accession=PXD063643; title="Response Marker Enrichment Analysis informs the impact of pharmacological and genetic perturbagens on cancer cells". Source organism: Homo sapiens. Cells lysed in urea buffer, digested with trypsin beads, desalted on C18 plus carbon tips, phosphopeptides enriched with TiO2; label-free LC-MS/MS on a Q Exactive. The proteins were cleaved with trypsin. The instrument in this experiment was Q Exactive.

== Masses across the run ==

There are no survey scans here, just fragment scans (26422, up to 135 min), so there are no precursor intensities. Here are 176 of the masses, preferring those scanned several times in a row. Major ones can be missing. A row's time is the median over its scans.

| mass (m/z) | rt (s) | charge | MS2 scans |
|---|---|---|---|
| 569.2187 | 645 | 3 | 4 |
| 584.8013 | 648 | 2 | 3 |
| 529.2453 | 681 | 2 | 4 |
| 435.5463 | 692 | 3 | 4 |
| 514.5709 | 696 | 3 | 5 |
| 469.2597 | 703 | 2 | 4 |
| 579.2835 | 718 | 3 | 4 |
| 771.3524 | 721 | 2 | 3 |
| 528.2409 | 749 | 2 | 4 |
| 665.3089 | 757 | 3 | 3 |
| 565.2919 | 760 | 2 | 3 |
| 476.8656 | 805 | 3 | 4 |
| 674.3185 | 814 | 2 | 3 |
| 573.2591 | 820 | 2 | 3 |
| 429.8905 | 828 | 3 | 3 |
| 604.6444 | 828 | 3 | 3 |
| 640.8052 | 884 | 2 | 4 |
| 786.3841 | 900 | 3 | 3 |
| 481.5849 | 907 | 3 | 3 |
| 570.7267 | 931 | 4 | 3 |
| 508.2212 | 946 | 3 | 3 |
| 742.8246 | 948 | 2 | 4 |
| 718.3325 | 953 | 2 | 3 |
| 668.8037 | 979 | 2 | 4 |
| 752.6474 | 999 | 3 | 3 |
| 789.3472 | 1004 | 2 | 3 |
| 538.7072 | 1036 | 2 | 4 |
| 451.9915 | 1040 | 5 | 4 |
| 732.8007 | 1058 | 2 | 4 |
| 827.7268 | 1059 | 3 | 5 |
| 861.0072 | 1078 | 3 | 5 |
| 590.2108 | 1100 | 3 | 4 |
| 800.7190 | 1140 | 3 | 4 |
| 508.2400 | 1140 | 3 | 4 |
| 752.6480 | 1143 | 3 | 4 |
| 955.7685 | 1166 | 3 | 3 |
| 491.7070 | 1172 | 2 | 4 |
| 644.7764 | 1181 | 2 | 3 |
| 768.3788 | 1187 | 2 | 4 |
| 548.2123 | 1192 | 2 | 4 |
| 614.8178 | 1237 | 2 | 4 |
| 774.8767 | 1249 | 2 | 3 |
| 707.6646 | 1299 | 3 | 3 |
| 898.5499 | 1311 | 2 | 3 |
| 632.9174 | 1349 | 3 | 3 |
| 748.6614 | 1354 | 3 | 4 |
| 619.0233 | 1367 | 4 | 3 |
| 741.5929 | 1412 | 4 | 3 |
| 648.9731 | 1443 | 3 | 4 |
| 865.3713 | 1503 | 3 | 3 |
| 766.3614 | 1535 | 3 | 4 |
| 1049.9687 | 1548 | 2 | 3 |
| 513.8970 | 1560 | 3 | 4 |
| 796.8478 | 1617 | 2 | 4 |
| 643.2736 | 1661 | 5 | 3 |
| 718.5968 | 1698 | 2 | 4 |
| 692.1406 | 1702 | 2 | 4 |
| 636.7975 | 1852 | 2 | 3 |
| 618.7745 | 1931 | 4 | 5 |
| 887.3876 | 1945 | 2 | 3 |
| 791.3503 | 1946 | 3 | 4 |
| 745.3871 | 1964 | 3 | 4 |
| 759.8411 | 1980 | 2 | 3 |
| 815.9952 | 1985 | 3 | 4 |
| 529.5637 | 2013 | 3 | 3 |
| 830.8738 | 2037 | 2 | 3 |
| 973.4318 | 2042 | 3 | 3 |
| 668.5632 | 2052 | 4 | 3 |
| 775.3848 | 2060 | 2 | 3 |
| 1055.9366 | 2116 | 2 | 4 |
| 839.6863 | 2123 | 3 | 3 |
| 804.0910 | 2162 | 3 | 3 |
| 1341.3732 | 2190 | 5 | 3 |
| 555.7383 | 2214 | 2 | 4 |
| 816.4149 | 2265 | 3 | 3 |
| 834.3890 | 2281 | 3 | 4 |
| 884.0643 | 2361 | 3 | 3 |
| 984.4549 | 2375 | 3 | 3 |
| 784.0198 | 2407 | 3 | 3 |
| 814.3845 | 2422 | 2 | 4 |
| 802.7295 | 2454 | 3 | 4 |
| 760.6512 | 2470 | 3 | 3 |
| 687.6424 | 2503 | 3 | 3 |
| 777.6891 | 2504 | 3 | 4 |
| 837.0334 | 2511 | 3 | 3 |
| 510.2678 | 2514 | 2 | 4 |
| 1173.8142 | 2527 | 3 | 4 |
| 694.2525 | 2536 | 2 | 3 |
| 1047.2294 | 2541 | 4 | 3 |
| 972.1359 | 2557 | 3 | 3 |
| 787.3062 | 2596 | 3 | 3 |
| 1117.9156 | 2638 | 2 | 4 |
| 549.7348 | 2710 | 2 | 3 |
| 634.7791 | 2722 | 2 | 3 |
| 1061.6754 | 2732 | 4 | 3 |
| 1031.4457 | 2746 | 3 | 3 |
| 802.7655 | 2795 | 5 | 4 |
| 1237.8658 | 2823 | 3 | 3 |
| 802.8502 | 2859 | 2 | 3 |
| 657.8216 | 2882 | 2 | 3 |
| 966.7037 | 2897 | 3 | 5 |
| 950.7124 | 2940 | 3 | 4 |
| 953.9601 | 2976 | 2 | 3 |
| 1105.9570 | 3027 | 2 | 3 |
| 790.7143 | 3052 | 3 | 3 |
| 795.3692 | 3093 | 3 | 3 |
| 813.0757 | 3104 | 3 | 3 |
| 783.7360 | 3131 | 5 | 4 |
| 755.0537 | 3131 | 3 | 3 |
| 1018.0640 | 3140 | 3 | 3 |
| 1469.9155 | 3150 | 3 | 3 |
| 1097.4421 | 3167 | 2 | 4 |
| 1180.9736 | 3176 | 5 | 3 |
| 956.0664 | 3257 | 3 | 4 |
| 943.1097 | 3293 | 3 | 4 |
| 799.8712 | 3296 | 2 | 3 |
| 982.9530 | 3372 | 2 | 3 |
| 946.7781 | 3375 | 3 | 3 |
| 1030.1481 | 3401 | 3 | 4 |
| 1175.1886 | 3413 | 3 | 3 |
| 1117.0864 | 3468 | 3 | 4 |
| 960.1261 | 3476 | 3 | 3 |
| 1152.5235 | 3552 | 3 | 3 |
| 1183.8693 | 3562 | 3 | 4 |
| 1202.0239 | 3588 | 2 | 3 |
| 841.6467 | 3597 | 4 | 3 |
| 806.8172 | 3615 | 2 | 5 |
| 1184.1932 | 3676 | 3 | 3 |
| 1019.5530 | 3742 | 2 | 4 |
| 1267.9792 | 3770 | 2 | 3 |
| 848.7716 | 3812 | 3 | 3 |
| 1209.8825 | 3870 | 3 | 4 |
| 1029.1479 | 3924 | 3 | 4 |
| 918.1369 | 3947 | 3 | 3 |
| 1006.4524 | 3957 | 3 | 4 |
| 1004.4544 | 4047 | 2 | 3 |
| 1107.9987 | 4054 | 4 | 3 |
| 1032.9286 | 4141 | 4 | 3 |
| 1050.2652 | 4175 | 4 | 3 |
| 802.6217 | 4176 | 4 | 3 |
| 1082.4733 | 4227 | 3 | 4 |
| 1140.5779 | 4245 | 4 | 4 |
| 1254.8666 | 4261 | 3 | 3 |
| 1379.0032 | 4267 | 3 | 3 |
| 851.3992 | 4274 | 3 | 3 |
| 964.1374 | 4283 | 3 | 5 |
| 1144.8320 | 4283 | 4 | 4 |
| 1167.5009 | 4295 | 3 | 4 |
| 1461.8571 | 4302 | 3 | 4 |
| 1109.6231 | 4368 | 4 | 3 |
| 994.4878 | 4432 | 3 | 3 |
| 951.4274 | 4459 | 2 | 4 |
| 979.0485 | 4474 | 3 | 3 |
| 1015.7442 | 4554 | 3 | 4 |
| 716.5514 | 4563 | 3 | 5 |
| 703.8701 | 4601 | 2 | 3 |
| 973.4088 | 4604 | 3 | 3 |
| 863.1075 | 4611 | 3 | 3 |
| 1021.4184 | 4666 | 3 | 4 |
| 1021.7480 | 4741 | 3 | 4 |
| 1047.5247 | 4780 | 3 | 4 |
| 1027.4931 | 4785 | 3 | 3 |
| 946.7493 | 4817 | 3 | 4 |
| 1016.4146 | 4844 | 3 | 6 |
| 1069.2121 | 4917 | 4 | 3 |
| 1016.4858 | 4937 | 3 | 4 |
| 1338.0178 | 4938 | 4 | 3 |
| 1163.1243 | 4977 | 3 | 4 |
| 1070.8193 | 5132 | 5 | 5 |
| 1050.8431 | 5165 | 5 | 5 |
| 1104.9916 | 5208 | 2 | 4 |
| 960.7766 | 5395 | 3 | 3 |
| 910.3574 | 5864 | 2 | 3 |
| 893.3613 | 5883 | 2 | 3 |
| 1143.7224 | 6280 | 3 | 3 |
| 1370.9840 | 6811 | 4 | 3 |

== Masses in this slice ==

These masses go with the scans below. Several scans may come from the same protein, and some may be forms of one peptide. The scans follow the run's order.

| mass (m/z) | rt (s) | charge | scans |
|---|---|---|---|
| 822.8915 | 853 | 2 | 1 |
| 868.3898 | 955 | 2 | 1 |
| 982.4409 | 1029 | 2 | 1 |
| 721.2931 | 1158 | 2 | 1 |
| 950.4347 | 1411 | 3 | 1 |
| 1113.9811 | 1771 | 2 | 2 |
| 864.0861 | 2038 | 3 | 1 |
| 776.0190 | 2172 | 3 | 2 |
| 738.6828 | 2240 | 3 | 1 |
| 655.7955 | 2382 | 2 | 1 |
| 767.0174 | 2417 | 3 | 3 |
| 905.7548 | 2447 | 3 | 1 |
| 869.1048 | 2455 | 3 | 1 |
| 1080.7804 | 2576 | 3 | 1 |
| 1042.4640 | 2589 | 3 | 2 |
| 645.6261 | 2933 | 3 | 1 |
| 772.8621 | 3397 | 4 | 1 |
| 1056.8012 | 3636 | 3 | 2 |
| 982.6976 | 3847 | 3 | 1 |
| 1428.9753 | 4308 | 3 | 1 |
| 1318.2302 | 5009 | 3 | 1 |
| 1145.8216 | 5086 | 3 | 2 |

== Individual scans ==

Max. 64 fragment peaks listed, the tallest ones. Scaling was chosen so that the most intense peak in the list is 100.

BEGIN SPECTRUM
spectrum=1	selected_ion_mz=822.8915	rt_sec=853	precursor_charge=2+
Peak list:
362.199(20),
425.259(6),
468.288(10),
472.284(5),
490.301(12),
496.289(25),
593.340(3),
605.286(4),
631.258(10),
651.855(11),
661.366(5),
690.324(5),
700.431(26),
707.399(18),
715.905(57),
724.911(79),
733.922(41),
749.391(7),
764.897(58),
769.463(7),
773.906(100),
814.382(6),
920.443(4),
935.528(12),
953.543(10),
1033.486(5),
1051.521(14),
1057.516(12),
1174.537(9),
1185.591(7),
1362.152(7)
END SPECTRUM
Peak identities: 362.199 y3 +TNK, 490.301 y4 +K, 700.431 y6 +PI, 1051.521 y9 +PSS(ph), 472.284 y4-H2O, 769.463 y7-H3PO4, 953.543 y9-H3PO4, 425.259 b4-H3PO4, 496.289 b5-H3PO4, 593.340 b6-H3PO4, 1057.516 b10-H3PO4, 1185.591 b11-H3PO4, 773.906 precursor-H3PO4^2, 814.382 precursor-NH3^2, 690.324 int(PSS(ph)PIK)
Shortlist:
  KINS(ph)APSS(ph)PIKTNK (prob. 85%)
  KINS(ph)APS(ph)SPIKTNK (prob. 15%)
These differ only in where the modification sits.

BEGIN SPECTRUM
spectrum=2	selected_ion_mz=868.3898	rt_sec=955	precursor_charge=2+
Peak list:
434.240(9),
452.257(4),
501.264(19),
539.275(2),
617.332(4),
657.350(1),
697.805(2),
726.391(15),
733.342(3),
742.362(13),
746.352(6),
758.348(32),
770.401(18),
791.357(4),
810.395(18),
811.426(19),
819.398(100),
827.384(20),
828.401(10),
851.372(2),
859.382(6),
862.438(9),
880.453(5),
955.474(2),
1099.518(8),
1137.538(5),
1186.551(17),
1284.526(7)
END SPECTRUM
Peak identities: 501.264 y4, 758.348 y6 +PC(cam), 1284.526 y11, 791.357 y14^2 +PSL, 452.257 b5, 539.275 b6 +S, 811.426 b9 +GSK, 827.384 y7-H3PO4, 955.474 y8-H3PO4, 1099.518 y10-H3PO4, 1186.551 y11-H3PO4, 742.362 y14-H3PO4^2, 434.240 b5-H2O, 880.453 b10-H3PO4, 1137.538 b12-H3PO4, 746.352 b15-H3PO4^2, 819.398 precursor-H3PO4^2, 859.382 precursor-H2O^2
Shortlist:
  PGPSLSGSKS(ph)PC(cam)PQEK (prob. 95%)

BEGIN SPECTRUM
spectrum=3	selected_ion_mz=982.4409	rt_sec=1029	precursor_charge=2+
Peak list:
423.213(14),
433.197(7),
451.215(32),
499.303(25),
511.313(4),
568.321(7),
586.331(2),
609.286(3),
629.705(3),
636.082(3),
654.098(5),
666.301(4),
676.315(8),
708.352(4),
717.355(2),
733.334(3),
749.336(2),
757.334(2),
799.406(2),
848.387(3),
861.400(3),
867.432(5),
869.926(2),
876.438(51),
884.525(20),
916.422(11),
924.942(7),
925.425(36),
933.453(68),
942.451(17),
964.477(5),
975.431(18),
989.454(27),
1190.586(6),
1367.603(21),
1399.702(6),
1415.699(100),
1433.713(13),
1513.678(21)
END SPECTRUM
Peak identities: 499.303 y5, 666.301 y6 +S(ph), 975.431 y9 +PPD, 1513.678 y16, 757.334 y16^2, 676.315 b9, 733.334 b10 +G, 861.400 b12 +GA, 989.454 b13 +Q, 568.321 y6-H3PO4, 1190.586 y13-H3PO4, 1415.699 y16-H3PO4, 708.352 y16-H3PO4^2, 433.197 b6-H2O, 1367.603 b17-H3PO4, 933.453 precursor-H3PO4^2
Shortlist:
  GAGAGHPGAGGAQPPDS(ph)PAGVR (prob. 90%)

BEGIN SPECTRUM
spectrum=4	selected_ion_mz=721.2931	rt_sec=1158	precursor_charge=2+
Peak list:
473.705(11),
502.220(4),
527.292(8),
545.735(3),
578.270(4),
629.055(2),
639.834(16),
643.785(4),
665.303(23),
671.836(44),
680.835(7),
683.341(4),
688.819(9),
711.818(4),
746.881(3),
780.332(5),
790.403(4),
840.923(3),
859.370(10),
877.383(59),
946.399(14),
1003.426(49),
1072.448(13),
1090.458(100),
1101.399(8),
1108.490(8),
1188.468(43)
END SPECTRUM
Peak identities: 578.270 y5, 665.303 y6 +S, 780.332 y7 +D, 877.383 y8 +P, 1101.399 y10 +GS(ph), 859.370 y8-H2O, 946.399 y9-H3PO4, 473.705 y9-H3PO4^2, 1003.426 y10-H3PO4, 502.220 y10-H3PO4^2, 1090.458 y11-H3PO4, 545.735 y11-H3PO4^2
Shortlist:
  GPVSGS(ph)PDSMNASR (prob. 99%)

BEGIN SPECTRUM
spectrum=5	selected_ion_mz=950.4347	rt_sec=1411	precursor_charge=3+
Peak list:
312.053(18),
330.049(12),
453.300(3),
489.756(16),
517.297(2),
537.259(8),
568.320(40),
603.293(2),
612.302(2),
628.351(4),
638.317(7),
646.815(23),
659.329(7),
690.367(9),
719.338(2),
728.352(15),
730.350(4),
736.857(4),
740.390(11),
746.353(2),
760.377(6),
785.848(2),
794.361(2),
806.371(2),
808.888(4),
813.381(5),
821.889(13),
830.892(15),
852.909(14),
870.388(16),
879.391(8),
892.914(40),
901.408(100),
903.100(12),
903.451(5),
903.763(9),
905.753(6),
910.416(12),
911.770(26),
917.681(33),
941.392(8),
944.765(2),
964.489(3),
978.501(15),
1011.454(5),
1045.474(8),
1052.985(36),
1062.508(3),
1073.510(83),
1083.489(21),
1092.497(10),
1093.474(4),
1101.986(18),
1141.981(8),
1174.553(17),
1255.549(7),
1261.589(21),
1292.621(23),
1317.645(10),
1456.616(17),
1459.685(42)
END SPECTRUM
Peak identities: 517.297 y5, 760.377 y7 +DQ, 1073.510 y10 +PSE, 537.259 y10^2, 1174.553 y11 +T, 1261.589 y12 +S, 1459.685 y14 +PT, 730.350 y14^2, 568.320 b5, 978.501 b9, 489.756 b9^2, 612.302 b12^2 +GST, 1092.497 y22-H3PO4^2, 603.293 b12-H2O^2, 1292.621 b13-H3PO4, 646.815 b13-H3PO4^2, 785.848 b15-H2O^2, 944.765 precursor-NH3^3
Shortlist:
  DRAPKPPTDGSTS(ph)PTSTPSEDQEALGK (prob. 85%)
  something unlisted (prob. 15%)

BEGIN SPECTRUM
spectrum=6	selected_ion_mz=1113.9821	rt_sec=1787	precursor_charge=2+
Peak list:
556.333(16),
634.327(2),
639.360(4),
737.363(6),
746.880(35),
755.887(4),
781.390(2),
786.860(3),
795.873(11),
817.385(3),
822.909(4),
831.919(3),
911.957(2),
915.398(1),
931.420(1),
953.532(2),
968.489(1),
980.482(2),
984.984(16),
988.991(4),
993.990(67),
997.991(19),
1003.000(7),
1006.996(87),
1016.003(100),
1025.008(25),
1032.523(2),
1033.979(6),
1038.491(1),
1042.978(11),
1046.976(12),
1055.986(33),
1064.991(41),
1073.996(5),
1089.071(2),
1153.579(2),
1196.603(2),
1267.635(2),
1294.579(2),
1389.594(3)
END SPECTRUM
Peak identities: 556.333 y4, 1294.579 y10, 795.873 y13^2 +PQA, 639.360 y5-H3PO4, 953.532 y8-H3PO4, 1196.603 y10-H3PO4, 1267.635 y11-H3PO4, 634.327 y11-H3PO4^2, 746.880 y13-H3PO4^2, 786.860 y13-H2O^2, 1064.991 precursor-H3PO4^2
Shortlist:
  (pyro)-QGSITS(ph)PQANEQSVT(ph)PQRR (prob. 60%)
  (pyro)-QGS(ph)ITSPQANEQSVT(ph)PQRR (prob. 20%)
  (pyro)-QGSITS(ph)PQANEQS(ph)VTPQRR (prob. 5%)
  something unlisted (prob. 15%)
These differ only in where the modification sits.

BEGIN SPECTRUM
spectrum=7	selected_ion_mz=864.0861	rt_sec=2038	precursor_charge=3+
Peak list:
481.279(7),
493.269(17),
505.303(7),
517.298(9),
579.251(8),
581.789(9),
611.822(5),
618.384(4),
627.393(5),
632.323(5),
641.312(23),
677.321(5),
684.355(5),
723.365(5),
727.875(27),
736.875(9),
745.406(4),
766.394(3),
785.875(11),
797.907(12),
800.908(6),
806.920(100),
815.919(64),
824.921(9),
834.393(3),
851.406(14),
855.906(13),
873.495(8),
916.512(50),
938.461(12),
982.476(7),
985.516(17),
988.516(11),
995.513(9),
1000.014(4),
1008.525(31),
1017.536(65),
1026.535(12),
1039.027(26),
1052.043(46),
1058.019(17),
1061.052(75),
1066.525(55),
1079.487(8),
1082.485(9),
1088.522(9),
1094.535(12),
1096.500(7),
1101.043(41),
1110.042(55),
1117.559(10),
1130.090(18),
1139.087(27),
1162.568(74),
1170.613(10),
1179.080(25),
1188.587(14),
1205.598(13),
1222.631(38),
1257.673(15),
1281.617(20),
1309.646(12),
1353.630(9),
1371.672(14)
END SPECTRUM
Peak identities: 505.303 y5, 618.384 y6 +L, 916.512 y9 +PSN, 1281.617 y12 +PTS(ph), 641.312 y12^2, 982.476 y19^2, 1066.525 y21^2 +PA, 1110.042 y22^2 +S, 1309.646 b14, 985.516 y10-H3PO4, 493.269 y10-H3PO4^2, 1017.536 y21-H3PO4^2, 1058.019 y21-NH3^2, 1061.052 y22-H3PO4^2, 1101.043 y22-H2O^2, 1139.087 y24-H3PO4^2, 1179.080 y24-H2O^2, 1088.522 b23-H3PO4^2
Shortlist:
  NTGVSPASRPSPGTPTS(ph)PSNLTSGLK (prob. 85%)
  something unlisted (prob. 15%)

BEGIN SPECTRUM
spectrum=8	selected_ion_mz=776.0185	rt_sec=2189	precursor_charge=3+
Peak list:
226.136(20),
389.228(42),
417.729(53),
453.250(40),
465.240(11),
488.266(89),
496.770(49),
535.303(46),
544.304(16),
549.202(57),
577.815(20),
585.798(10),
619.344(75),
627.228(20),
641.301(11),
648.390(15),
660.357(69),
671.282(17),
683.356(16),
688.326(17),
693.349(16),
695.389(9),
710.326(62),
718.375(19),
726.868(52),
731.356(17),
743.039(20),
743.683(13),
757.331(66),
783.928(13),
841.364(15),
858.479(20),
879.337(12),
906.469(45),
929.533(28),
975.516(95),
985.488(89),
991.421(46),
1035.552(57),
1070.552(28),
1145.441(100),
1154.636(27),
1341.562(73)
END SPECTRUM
Peak identities: 1145.441 y9, 1341.562 y11 +PV, 671.282 y11^2, 985.488 b9, 757.331 b7-H2O
Shortlist:
  RAS(ph)PPVSPIPVSEYC(cam)ESENK (prob. 40%)
  RASPPVS(ph)PIPVSEYC(cam)ESENK (prob. 20%)
  something unlisted (prob. 40%)
These differ only in where the modification sits.

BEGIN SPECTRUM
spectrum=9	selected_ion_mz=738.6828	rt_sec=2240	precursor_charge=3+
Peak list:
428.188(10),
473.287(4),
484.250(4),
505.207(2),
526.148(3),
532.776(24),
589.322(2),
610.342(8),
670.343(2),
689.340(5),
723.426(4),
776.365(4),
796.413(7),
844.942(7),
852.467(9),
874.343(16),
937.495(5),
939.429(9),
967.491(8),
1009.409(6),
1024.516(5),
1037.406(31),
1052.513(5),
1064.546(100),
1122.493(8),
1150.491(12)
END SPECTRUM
Peak identities: 610.342 y5, 723.426 y6 +L, 852.467 y7 +E, 967.491 y8 +D, 484.250 y8^2, 1064.546 y9 +P, 532.776 y9^2, 589.322 y10^2 +I, 796.413 y14^2, 844.942 y15^2 +P, 874.343 b8, 1037.406 b9 +Y, 1150.491 b10 +I, 428.188 b4-H3PO4, 776.365 b8-H3PO4, 939.429 b9-H3PO4, 1052.513 b10-H3PO4, 1009.409 a9, 1122.493 a10
Shortlist:
  DRSS(ph)PPPGYIPDELHQVAR (prob. 85%)
  DRS(ph)SPPPGYIPDELHQVAR (prob. 15%)
These differ only in where the modification sits.

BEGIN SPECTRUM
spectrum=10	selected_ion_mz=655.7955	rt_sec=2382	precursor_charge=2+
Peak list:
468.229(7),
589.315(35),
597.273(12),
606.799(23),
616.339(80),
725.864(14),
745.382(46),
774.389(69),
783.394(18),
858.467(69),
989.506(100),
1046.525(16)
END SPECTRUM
Peak identities: 616.339 y6, 745.382 y7 +E, 858.467 y8 +L, 989.506 y9 +M, 1046.525 y10 +G, 468.229 b5-H3PO4, 597.273 b6-H3PO4, 606.799 precursor-H3PO4^2
Shortlist:
  S(ph)PGMLEPLGSSR (prob. 90%)

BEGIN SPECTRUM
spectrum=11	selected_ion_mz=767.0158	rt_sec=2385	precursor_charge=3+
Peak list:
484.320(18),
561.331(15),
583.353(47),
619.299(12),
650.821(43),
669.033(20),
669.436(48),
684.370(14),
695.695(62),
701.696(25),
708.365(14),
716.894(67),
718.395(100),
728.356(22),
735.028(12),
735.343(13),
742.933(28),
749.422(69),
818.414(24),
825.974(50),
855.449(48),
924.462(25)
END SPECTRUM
Peak identities: -
Shortlist: no confident match

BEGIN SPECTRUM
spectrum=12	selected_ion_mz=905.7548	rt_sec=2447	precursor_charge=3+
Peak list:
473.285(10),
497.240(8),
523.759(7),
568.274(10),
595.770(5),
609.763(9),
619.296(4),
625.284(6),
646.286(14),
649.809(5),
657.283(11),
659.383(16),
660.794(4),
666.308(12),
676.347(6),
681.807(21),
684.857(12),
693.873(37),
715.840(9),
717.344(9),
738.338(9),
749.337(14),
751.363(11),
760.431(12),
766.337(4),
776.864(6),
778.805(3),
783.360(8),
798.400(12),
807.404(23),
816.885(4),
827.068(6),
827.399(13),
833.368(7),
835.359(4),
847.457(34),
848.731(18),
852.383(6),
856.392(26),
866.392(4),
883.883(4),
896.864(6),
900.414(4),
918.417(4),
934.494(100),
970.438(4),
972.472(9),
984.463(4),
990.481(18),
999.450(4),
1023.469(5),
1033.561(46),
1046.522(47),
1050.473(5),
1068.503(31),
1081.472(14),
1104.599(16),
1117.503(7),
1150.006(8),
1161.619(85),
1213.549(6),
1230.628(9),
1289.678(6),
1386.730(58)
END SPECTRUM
Peak identities: 473.285 y4, 659.383 y6 +VS, 760.431 y7 +T, 847.457 y8 +S, 934.494 y9 +S, 1033.561 y10 +V, 1104.599 y11 +A, 1161.619 y12 +G, 1289.678 y13 +Q, 1386.730 y14 +P, 693.873 y14^2, 684.857 y14-H2O^2, 1117.503 b12-H3PO4
Shortlist:
  S(ph)SSLSAANTSQTNPQGAVSSTVSGLQR (prob. 35%)
  SSSLS(ph)AANTSQTNPQGAVSSTVSGLQR (prob. 25%)
  SSS(ph)LSAANTSQTNPQGAVSSTVSGLQR (prob. 15%)
  SS(ph)SLSAANTSQTNPQGAVSSTVSGLQR (prob. 10%)
  something unlisted (prob. 15%)
These differ only in where the modification sits.

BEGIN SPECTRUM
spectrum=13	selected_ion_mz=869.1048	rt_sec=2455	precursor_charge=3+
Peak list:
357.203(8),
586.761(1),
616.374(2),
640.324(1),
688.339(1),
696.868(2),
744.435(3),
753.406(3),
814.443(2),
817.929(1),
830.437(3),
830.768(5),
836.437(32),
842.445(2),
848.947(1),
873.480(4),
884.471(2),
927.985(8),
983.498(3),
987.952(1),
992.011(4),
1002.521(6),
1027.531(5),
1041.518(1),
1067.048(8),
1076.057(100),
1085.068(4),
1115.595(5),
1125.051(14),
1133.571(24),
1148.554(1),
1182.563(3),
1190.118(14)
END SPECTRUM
Peak identities: 616.374 y6, 744.435 y7 +Q, 873.480 y8 +E, 1002.521 y9 +E, 1115.595 y10 +L, 814.443 y14^2, 1125.051 y20^2, 1182.563 y21^2 +D, 848.947 y15-H3PO4^2, 884.471 y16-H3PO4^2, 927.985 y17-H3PO4^2, 992.011 y18-H3PO4^2, 1027.531 y19-H3PO4^2, 1076.057 y20-H3PO4^2, 1133.571 y21-H3PO4^2, 1190.118 y22-H3PO4^2, 640.324 b12-H3PO4^2, 696.868 b13-H3PO4^2, 753.406 b14-H3PO4^2, 817.929 b15-H3PO4^2, 836.437 precursor-H3PO4^3
Shortlist:
  KLDPAQSAS(ph)RENLLEEQGSIALR (prob. 95%)

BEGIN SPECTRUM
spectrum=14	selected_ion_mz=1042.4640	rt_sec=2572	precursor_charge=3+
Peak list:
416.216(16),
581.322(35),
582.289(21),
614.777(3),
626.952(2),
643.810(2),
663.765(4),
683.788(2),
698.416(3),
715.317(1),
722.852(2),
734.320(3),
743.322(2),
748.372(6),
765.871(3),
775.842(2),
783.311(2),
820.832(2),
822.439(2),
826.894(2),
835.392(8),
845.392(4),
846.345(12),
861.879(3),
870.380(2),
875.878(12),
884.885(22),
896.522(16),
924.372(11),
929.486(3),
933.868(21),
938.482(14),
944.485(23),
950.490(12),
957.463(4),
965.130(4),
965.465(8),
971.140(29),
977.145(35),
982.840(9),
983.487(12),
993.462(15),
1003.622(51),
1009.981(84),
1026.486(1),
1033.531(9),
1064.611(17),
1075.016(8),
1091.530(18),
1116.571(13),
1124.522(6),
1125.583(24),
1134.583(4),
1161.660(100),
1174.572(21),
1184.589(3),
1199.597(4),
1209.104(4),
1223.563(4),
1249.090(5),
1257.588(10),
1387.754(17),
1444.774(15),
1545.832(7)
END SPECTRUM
Peak identities: 698.416 y6, 896.522 y8 +PT, 1064.611 y10 +PA, 1161.660 y11 +P, 1387.754 y13 +PE, 1444.774 y14 +G, 1545.832 y15 +T, 1091.530 y20^2, 1223.563 y22^2 +PS(ph), 663.765 b11^2, 929.486 y18-H3PO4^2, 1174.572 y22-H3PO4^2, 582.289 b6-H3PO4, 846.345 b8-H3PO4, 614.777 b11-H3PO4^2, 820.832 b15-H3PO4^2, 933.868 b17-H3PO4^2
Shortlist:
  SATRPS(ph)PS(ph)PERS(ph)STGPEPPAPTPLLAER (prob. 35%)
  SATRPS(ph)PS(ph)PERSS(ph)TGPEPPAPTPLLAER (prob. 25%)
  S(ph)ATRPSPS(ph)PERS(ph)STGPEPPAPTPLLAER (prob. 5%)
  SATRPS(ph)PS(ph)PERSST(ph)GPEPPAPTPLLAER (prob. 5%)
  something unlisted (prob. 30%)
These differ only in where the modification sits.

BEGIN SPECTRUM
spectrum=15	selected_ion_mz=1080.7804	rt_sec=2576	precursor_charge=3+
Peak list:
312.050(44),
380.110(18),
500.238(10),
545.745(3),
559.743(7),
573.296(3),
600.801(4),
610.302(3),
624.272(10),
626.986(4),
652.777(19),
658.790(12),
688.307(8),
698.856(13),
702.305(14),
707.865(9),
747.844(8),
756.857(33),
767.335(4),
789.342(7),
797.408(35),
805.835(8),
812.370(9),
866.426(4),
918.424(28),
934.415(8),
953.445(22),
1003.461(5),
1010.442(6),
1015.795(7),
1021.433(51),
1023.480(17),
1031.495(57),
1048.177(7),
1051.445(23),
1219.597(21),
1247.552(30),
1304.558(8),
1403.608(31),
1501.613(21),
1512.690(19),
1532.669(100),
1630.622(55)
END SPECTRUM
Peak identities: 500.238 y4, 797.408 y7 +PSL, 1051.445 y9 +S(ph)S, 1247.552 y11 +PV, 805.835 y14^2 +PVS(ph), 789.342 b8, 1630.622 b15, 866.426 y8-H2O, 953.445 y9-H3PO4, 658.790 y12-H3PO4^2, 1512.690 y14-H3PO4, 756.857 y14-H3PO4^2, 1021.433 b10-H3PO4, 559.743 b11-H3PO4^2, 624.272 b12-H3PO4^2, 1304.558 b13-H3PO4, 652.777 b13-H3PO4^2, 1403.608 b14-H3PO4, 702.305 b14-H3PO4^2, 1532.669 b15-H3PO4
Shortlist:
  SLGYHGSSYS(ph)PEGVEPVS(ph)PVS(ph)SPSLTHDK (prob. 70%)
  S(ph)LGYHGSSYSPEGVEPVS(ph)PVS(ph)SPSLTHDK (prob. 15%)
  something unlisted (prob. 15%)
These differ only in where the modification sits.

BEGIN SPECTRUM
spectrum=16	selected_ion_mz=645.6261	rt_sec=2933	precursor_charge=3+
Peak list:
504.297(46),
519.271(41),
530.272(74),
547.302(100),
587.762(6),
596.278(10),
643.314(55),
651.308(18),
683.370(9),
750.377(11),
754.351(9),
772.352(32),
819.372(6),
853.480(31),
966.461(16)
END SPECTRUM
Peak identities: 643.314 y6, 772.352 y7 +E, 651.308 b6, 750.377 b7 +V, 754.351 y7-H2O, 966.461 b9-H3PO4
Shortlist:
  DLHAVDVFS(ph)VEGAPENR (prob. 90%)

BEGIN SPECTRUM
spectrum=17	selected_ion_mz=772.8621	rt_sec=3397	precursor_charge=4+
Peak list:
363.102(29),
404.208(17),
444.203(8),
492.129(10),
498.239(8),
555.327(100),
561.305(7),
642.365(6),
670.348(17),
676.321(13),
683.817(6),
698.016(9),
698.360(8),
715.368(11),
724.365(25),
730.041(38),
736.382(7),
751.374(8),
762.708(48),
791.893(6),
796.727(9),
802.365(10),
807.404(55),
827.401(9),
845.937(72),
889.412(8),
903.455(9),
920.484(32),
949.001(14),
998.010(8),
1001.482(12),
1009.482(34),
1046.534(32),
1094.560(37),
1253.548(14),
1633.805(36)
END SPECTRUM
Peak identities: 555.327 y5, 670.348 y6 +D, 807.404 y7 +H, 404.208 y7^2, 920.484 y8 +I, 845.937 y15^2, 698.016 y18^3 +PHS(ph), 762.708 y20^3 +PP, 363.102 b3 +SC(cam)D, 903.455 y8-NH3, 949.001 y17-H3PO4^2, 1094.560 y20-H3PO4^2
Shortlist:
  SC(cam)DEPLTPPPHS(ph)PTSMLQLIHDPVSPR (prob. 80%)
  SC(cam)DEPLT(ph)PPPHSPTSMLQLIHDPVSPR (prob. 5%)
  something unlisted (prob. 15%)
These differ only in where the modification sits.

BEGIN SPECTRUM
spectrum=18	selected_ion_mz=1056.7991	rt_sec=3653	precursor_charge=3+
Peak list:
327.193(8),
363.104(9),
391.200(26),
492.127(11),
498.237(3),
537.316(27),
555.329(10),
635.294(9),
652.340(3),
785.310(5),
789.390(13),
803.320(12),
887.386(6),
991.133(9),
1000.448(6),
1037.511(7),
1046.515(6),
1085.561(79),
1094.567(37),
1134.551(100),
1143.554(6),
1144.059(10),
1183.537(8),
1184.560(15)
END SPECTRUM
Peak identities: 635.294 y5, 887.386 y7 +HD, 1000.448 y8 +I, 1183.537 y20^2, 363.104 b3 +SC(cam)D, 803.320 b7, 537.316 y5-H3PO4, 652.340 y6-H3PO4, 789.390 y7-H3PO4, 1037.511 y18-H3PO4^2, 1134.551 y20-H3PO4^2, 785.310 b7-H2O
Shortlist:
  SC(cam)DEPLTPPPHS(ph)PTSMLQLIHDPVS(ph)PR (prob. 50%)
  SC(cam)DEPLT(ph)PPPHSPTSMLQLIHDPVS(ph)PR (prob. 15%)
  SC(cam)DEPLTPPPHSPTS(ph)MLQLIHDPVS(ph)PR (prob. 10%)
  SC(cam)DEPLTPPPHSPT(ph)SMLQLIHDPVS(ph)PR (prob. 5%)
  something unlisted (prob. 20%)
These differ only in where the modification sits.

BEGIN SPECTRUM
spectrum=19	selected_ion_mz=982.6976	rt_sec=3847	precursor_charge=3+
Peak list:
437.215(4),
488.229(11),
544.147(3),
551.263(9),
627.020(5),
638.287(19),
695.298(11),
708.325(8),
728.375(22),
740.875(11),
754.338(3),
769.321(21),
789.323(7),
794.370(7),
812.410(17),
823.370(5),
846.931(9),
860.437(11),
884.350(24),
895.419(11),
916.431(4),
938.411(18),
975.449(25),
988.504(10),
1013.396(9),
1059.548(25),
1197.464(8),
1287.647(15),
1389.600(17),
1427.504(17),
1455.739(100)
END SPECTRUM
Peak identities: 437.215 y3 +FDR, 551.263 y4 +N, 638.287 y5 +S, 769.321 y6 +M, 884.350 y7 +D, 1013.396 y8 +E, 1197.464 y10-H3PO4, 1427.504 y12-H3PO4
Shortlist:
  SVDFNNWKDWEDDS(ph)DEDMSNFDR (prob. 75%)
  S(ph)VDFNNWKDWEDDSDEDMSNFDR (prob. 15%)
These differ only in where the modification sits.

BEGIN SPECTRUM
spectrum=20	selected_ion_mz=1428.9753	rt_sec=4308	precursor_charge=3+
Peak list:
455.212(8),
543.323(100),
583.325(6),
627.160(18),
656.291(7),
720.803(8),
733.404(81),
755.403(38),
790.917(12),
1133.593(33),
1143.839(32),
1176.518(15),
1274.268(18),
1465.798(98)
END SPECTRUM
Peak identities: 543.323 y5, 755.403 y7 +PD, 1465.798 y13, 733.404 y13^2, 790.917 y14^2 +D, 583.325 b5-H3PO4, 455.212 int(LDPE)
Shortlist:
  LWTLS(ph)ANDMEDDSMDLIDSDELLDPEDLKKPDPASLR as its M+2 isotope (prob. 20%)
  LWTLSANDMEDDS(ph)MDLIDSDELLDPEDLKKPDPASLR as its M+2 isotope (prob. 10%)
  LWT(ph)LSAN(deam)DMEDDSMDLIDSDELLDPEDLKKPDPASLR as its M+1 isotope (prob. 10%)
  LWTLSANDMEDDSMDLIDS(ph)DELLDPEDLKKPDPASLR as its M+2 isotope (prob. 10%)
  something unlisted (prob. 50%)

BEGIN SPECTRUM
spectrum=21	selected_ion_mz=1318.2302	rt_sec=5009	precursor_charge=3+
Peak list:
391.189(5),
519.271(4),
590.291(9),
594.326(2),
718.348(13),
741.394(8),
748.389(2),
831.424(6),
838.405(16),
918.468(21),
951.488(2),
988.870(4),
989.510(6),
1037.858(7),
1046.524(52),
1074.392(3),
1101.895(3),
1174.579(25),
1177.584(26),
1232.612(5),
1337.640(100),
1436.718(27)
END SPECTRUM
Peak identities: 391.189 y3 +TDR, 590.291 y5 +AQ, 718.348 y6 +Q, 831.424 y7 +L, 918.468 y8 +S, 989.510 y9 +A, 1046.524 y10 +G, 1174.579 y11 +Q, 1337.640 y12 +Y, 1436.718 y13 +V, 1074.392 b11-H3PO4
Shortlist:
  GGSSDLS(ph)DEDEDAEDSSANIITDLVYQGASLQAQTDR (prob. 20%)
  GGSS(ph)DLSDEDEDAEDSSANIITDLVYQGASLQAQTDR (prob. 20%)
  GGS(ph)SDLSDEDEDAEDSSANIITDLVYQGASLQAQTDR (prob. 15%)
  GGSSDLSDEDEDAEDS(ph)SANIITDLVYQGASLQAQTDR (prob. 10%)
  something unlisted (prob. 35%)
These differ only in where the modification sits.

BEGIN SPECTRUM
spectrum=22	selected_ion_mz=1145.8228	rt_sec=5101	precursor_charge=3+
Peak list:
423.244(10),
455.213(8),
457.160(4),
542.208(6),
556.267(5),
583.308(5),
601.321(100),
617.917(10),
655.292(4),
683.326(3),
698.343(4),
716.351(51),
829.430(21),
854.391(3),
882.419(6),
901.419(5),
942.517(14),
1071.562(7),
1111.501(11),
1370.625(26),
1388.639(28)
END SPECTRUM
Peak identities: 601.321 y5, 716.351 y6 +D, 829.430 y7 +L, 942.517 y8 +L, 1071.562 y9 +E, 1388.639 y12 +DSD, 583.308 y5-H2O, 698.343 y6-H2O, 1370.625 y12-H2O, 455.213 int(LDPE), 457.160 int(DPED)
Shortlist:
  LWTLS(ph)ANDM(ox)EDDSMDLIDSDELLDPEDLK as its M+1 isotope (prob. 20%)
  LWTLSANDM(ox)EDDS(ph)MDLIDSDELLDPEDLK as its M+1 isotope (prob. 20%)
  LWT(ph)LSANDM(ox)EDDSMDLIDSDELLDPEDLK as its M+1 isotope (prob. 10%)
  LWT(ph)LSANDMEDDSM(ox)DLIDSDELLDPEDLK as its M+1 isotope (prob. 10%)
  something unlisted (prob. 40%)
These differ only in where the modification sits.

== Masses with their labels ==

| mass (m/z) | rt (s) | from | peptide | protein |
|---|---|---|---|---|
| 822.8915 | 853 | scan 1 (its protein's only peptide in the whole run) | KINS(ph)APSS(ph)PIKTNK (site uncertain) | E2F8 (rests on one peptide) |
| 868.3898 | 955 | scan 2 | PGPSLSGSKS(ph)PC(cam)PQEK | SRRM2 |
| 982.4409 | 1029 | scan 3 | GAGAGHPGAGGAQPPDS(ph)PAGVR | SNTB1 |
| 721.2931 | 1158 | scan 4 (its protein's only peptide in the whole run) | GPVSGS(ph)PDSMNASR | IKBKB (rests on one peptide) |
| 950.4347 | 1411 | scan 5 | DRAPKPPTDGSTS(ph)PTSTPSEDQEALGK | KDM2B |
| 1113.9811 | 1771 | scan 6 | (pyro)-QGSITS(ph)PQANEQSVT(ph)PQRR (site uncertain) | SRRM2 |
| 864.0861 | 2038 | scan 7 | NTGVSPASRPSPGTPTS(ph)PSNLTSGLK | RPRD2 |
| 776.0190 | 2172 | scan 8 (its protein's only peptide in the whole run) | RAS(ph)PPVSPIPVSEYC(cam)ESENK (only a guess) | KIZ, if the peptide is right (rests on one peptide) |
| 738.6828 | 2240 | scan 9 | DRSS(ph)PPPGYIPDELHQVAR (site uncertain) | MAP3K2 |
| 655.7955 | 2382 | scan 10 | S(ph)PGMLEPLGSSR | SRRM2 |
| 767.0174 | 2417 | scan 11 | unassigned | - |
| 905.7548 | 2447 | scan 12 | S(ph)SSLSAANTSQTNPQGAVSSTVSGLQR (site uncertain) | ARHGEF6 |
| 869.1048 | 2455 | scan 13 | KLDPAQSAS(ph)RENLLEEQGSIALR | SPTAN1 |
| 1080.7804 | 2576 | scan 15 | SLGYHGSSYS(ph)PEGVEPVS(ph)PVS(ph)SPSLTHDK (site uncertain) | NCOR2 |
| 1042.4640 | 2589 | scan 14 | SATRPS(ph)PS(ph)PERS(ph)STGPEPPAPTPLLAER (only a guess) | SRRM2, if the peptide is right |
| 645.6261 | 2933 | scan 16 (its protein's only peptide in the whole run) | DLHAVDVFS(ph)VEGAPENR | ZNF618 (rests on one peptide) |
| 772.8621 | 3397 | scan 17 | SC(cam)DEPLTPPPHS(ph)PTSMLQLIHDPVSPR (site uncertain) | KDM2A |
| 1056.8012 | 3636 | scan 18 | SC(cam)DEPLTPPPHS(ph)PTSMLQLIHDPVS(ph)PR (site uncertain) | KDM2A |
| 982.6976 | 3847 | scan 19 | SVDFNNWKDWEDDS(ph)DEDMSNFDR (site uncertain) | PTGES3 |
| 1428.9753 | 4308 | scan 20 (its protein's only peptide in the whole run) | LWTLS(ph)ANDMEDDSMDLIDSDELLDPEDLKKPDPASLR as its M+2 isotope (only a guess) | CIAPIN1, if the peptide is right (rests on one peptide) |
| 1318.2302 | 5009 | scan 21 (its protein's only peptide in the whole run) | GGSSDLS(ph)DEDEDAEDSSANIITDLVYQGASLQAQTDR (only a guess) | NOTCH2, if the peptide is right (rests on one peptide) |
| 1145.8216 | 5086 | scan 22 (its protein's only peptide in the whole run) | LWTLS(ph)ANDM(ox)EDDSMDLIDSDELLDPEDLK as its M+1 isotope (only a guess) | CIAPIN1, if the peptide is right (rests on one peptide) |

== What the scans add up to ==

- Scans 2, 6 and 10: 3 peptides of Serine/arginine repetitive matrix protein 2 (SRRM2, Q9UQ35). These scans cover residues 852-870, 1005-1020 and 2132-2143 of its 2752 residues. Scan 14 may belong here too.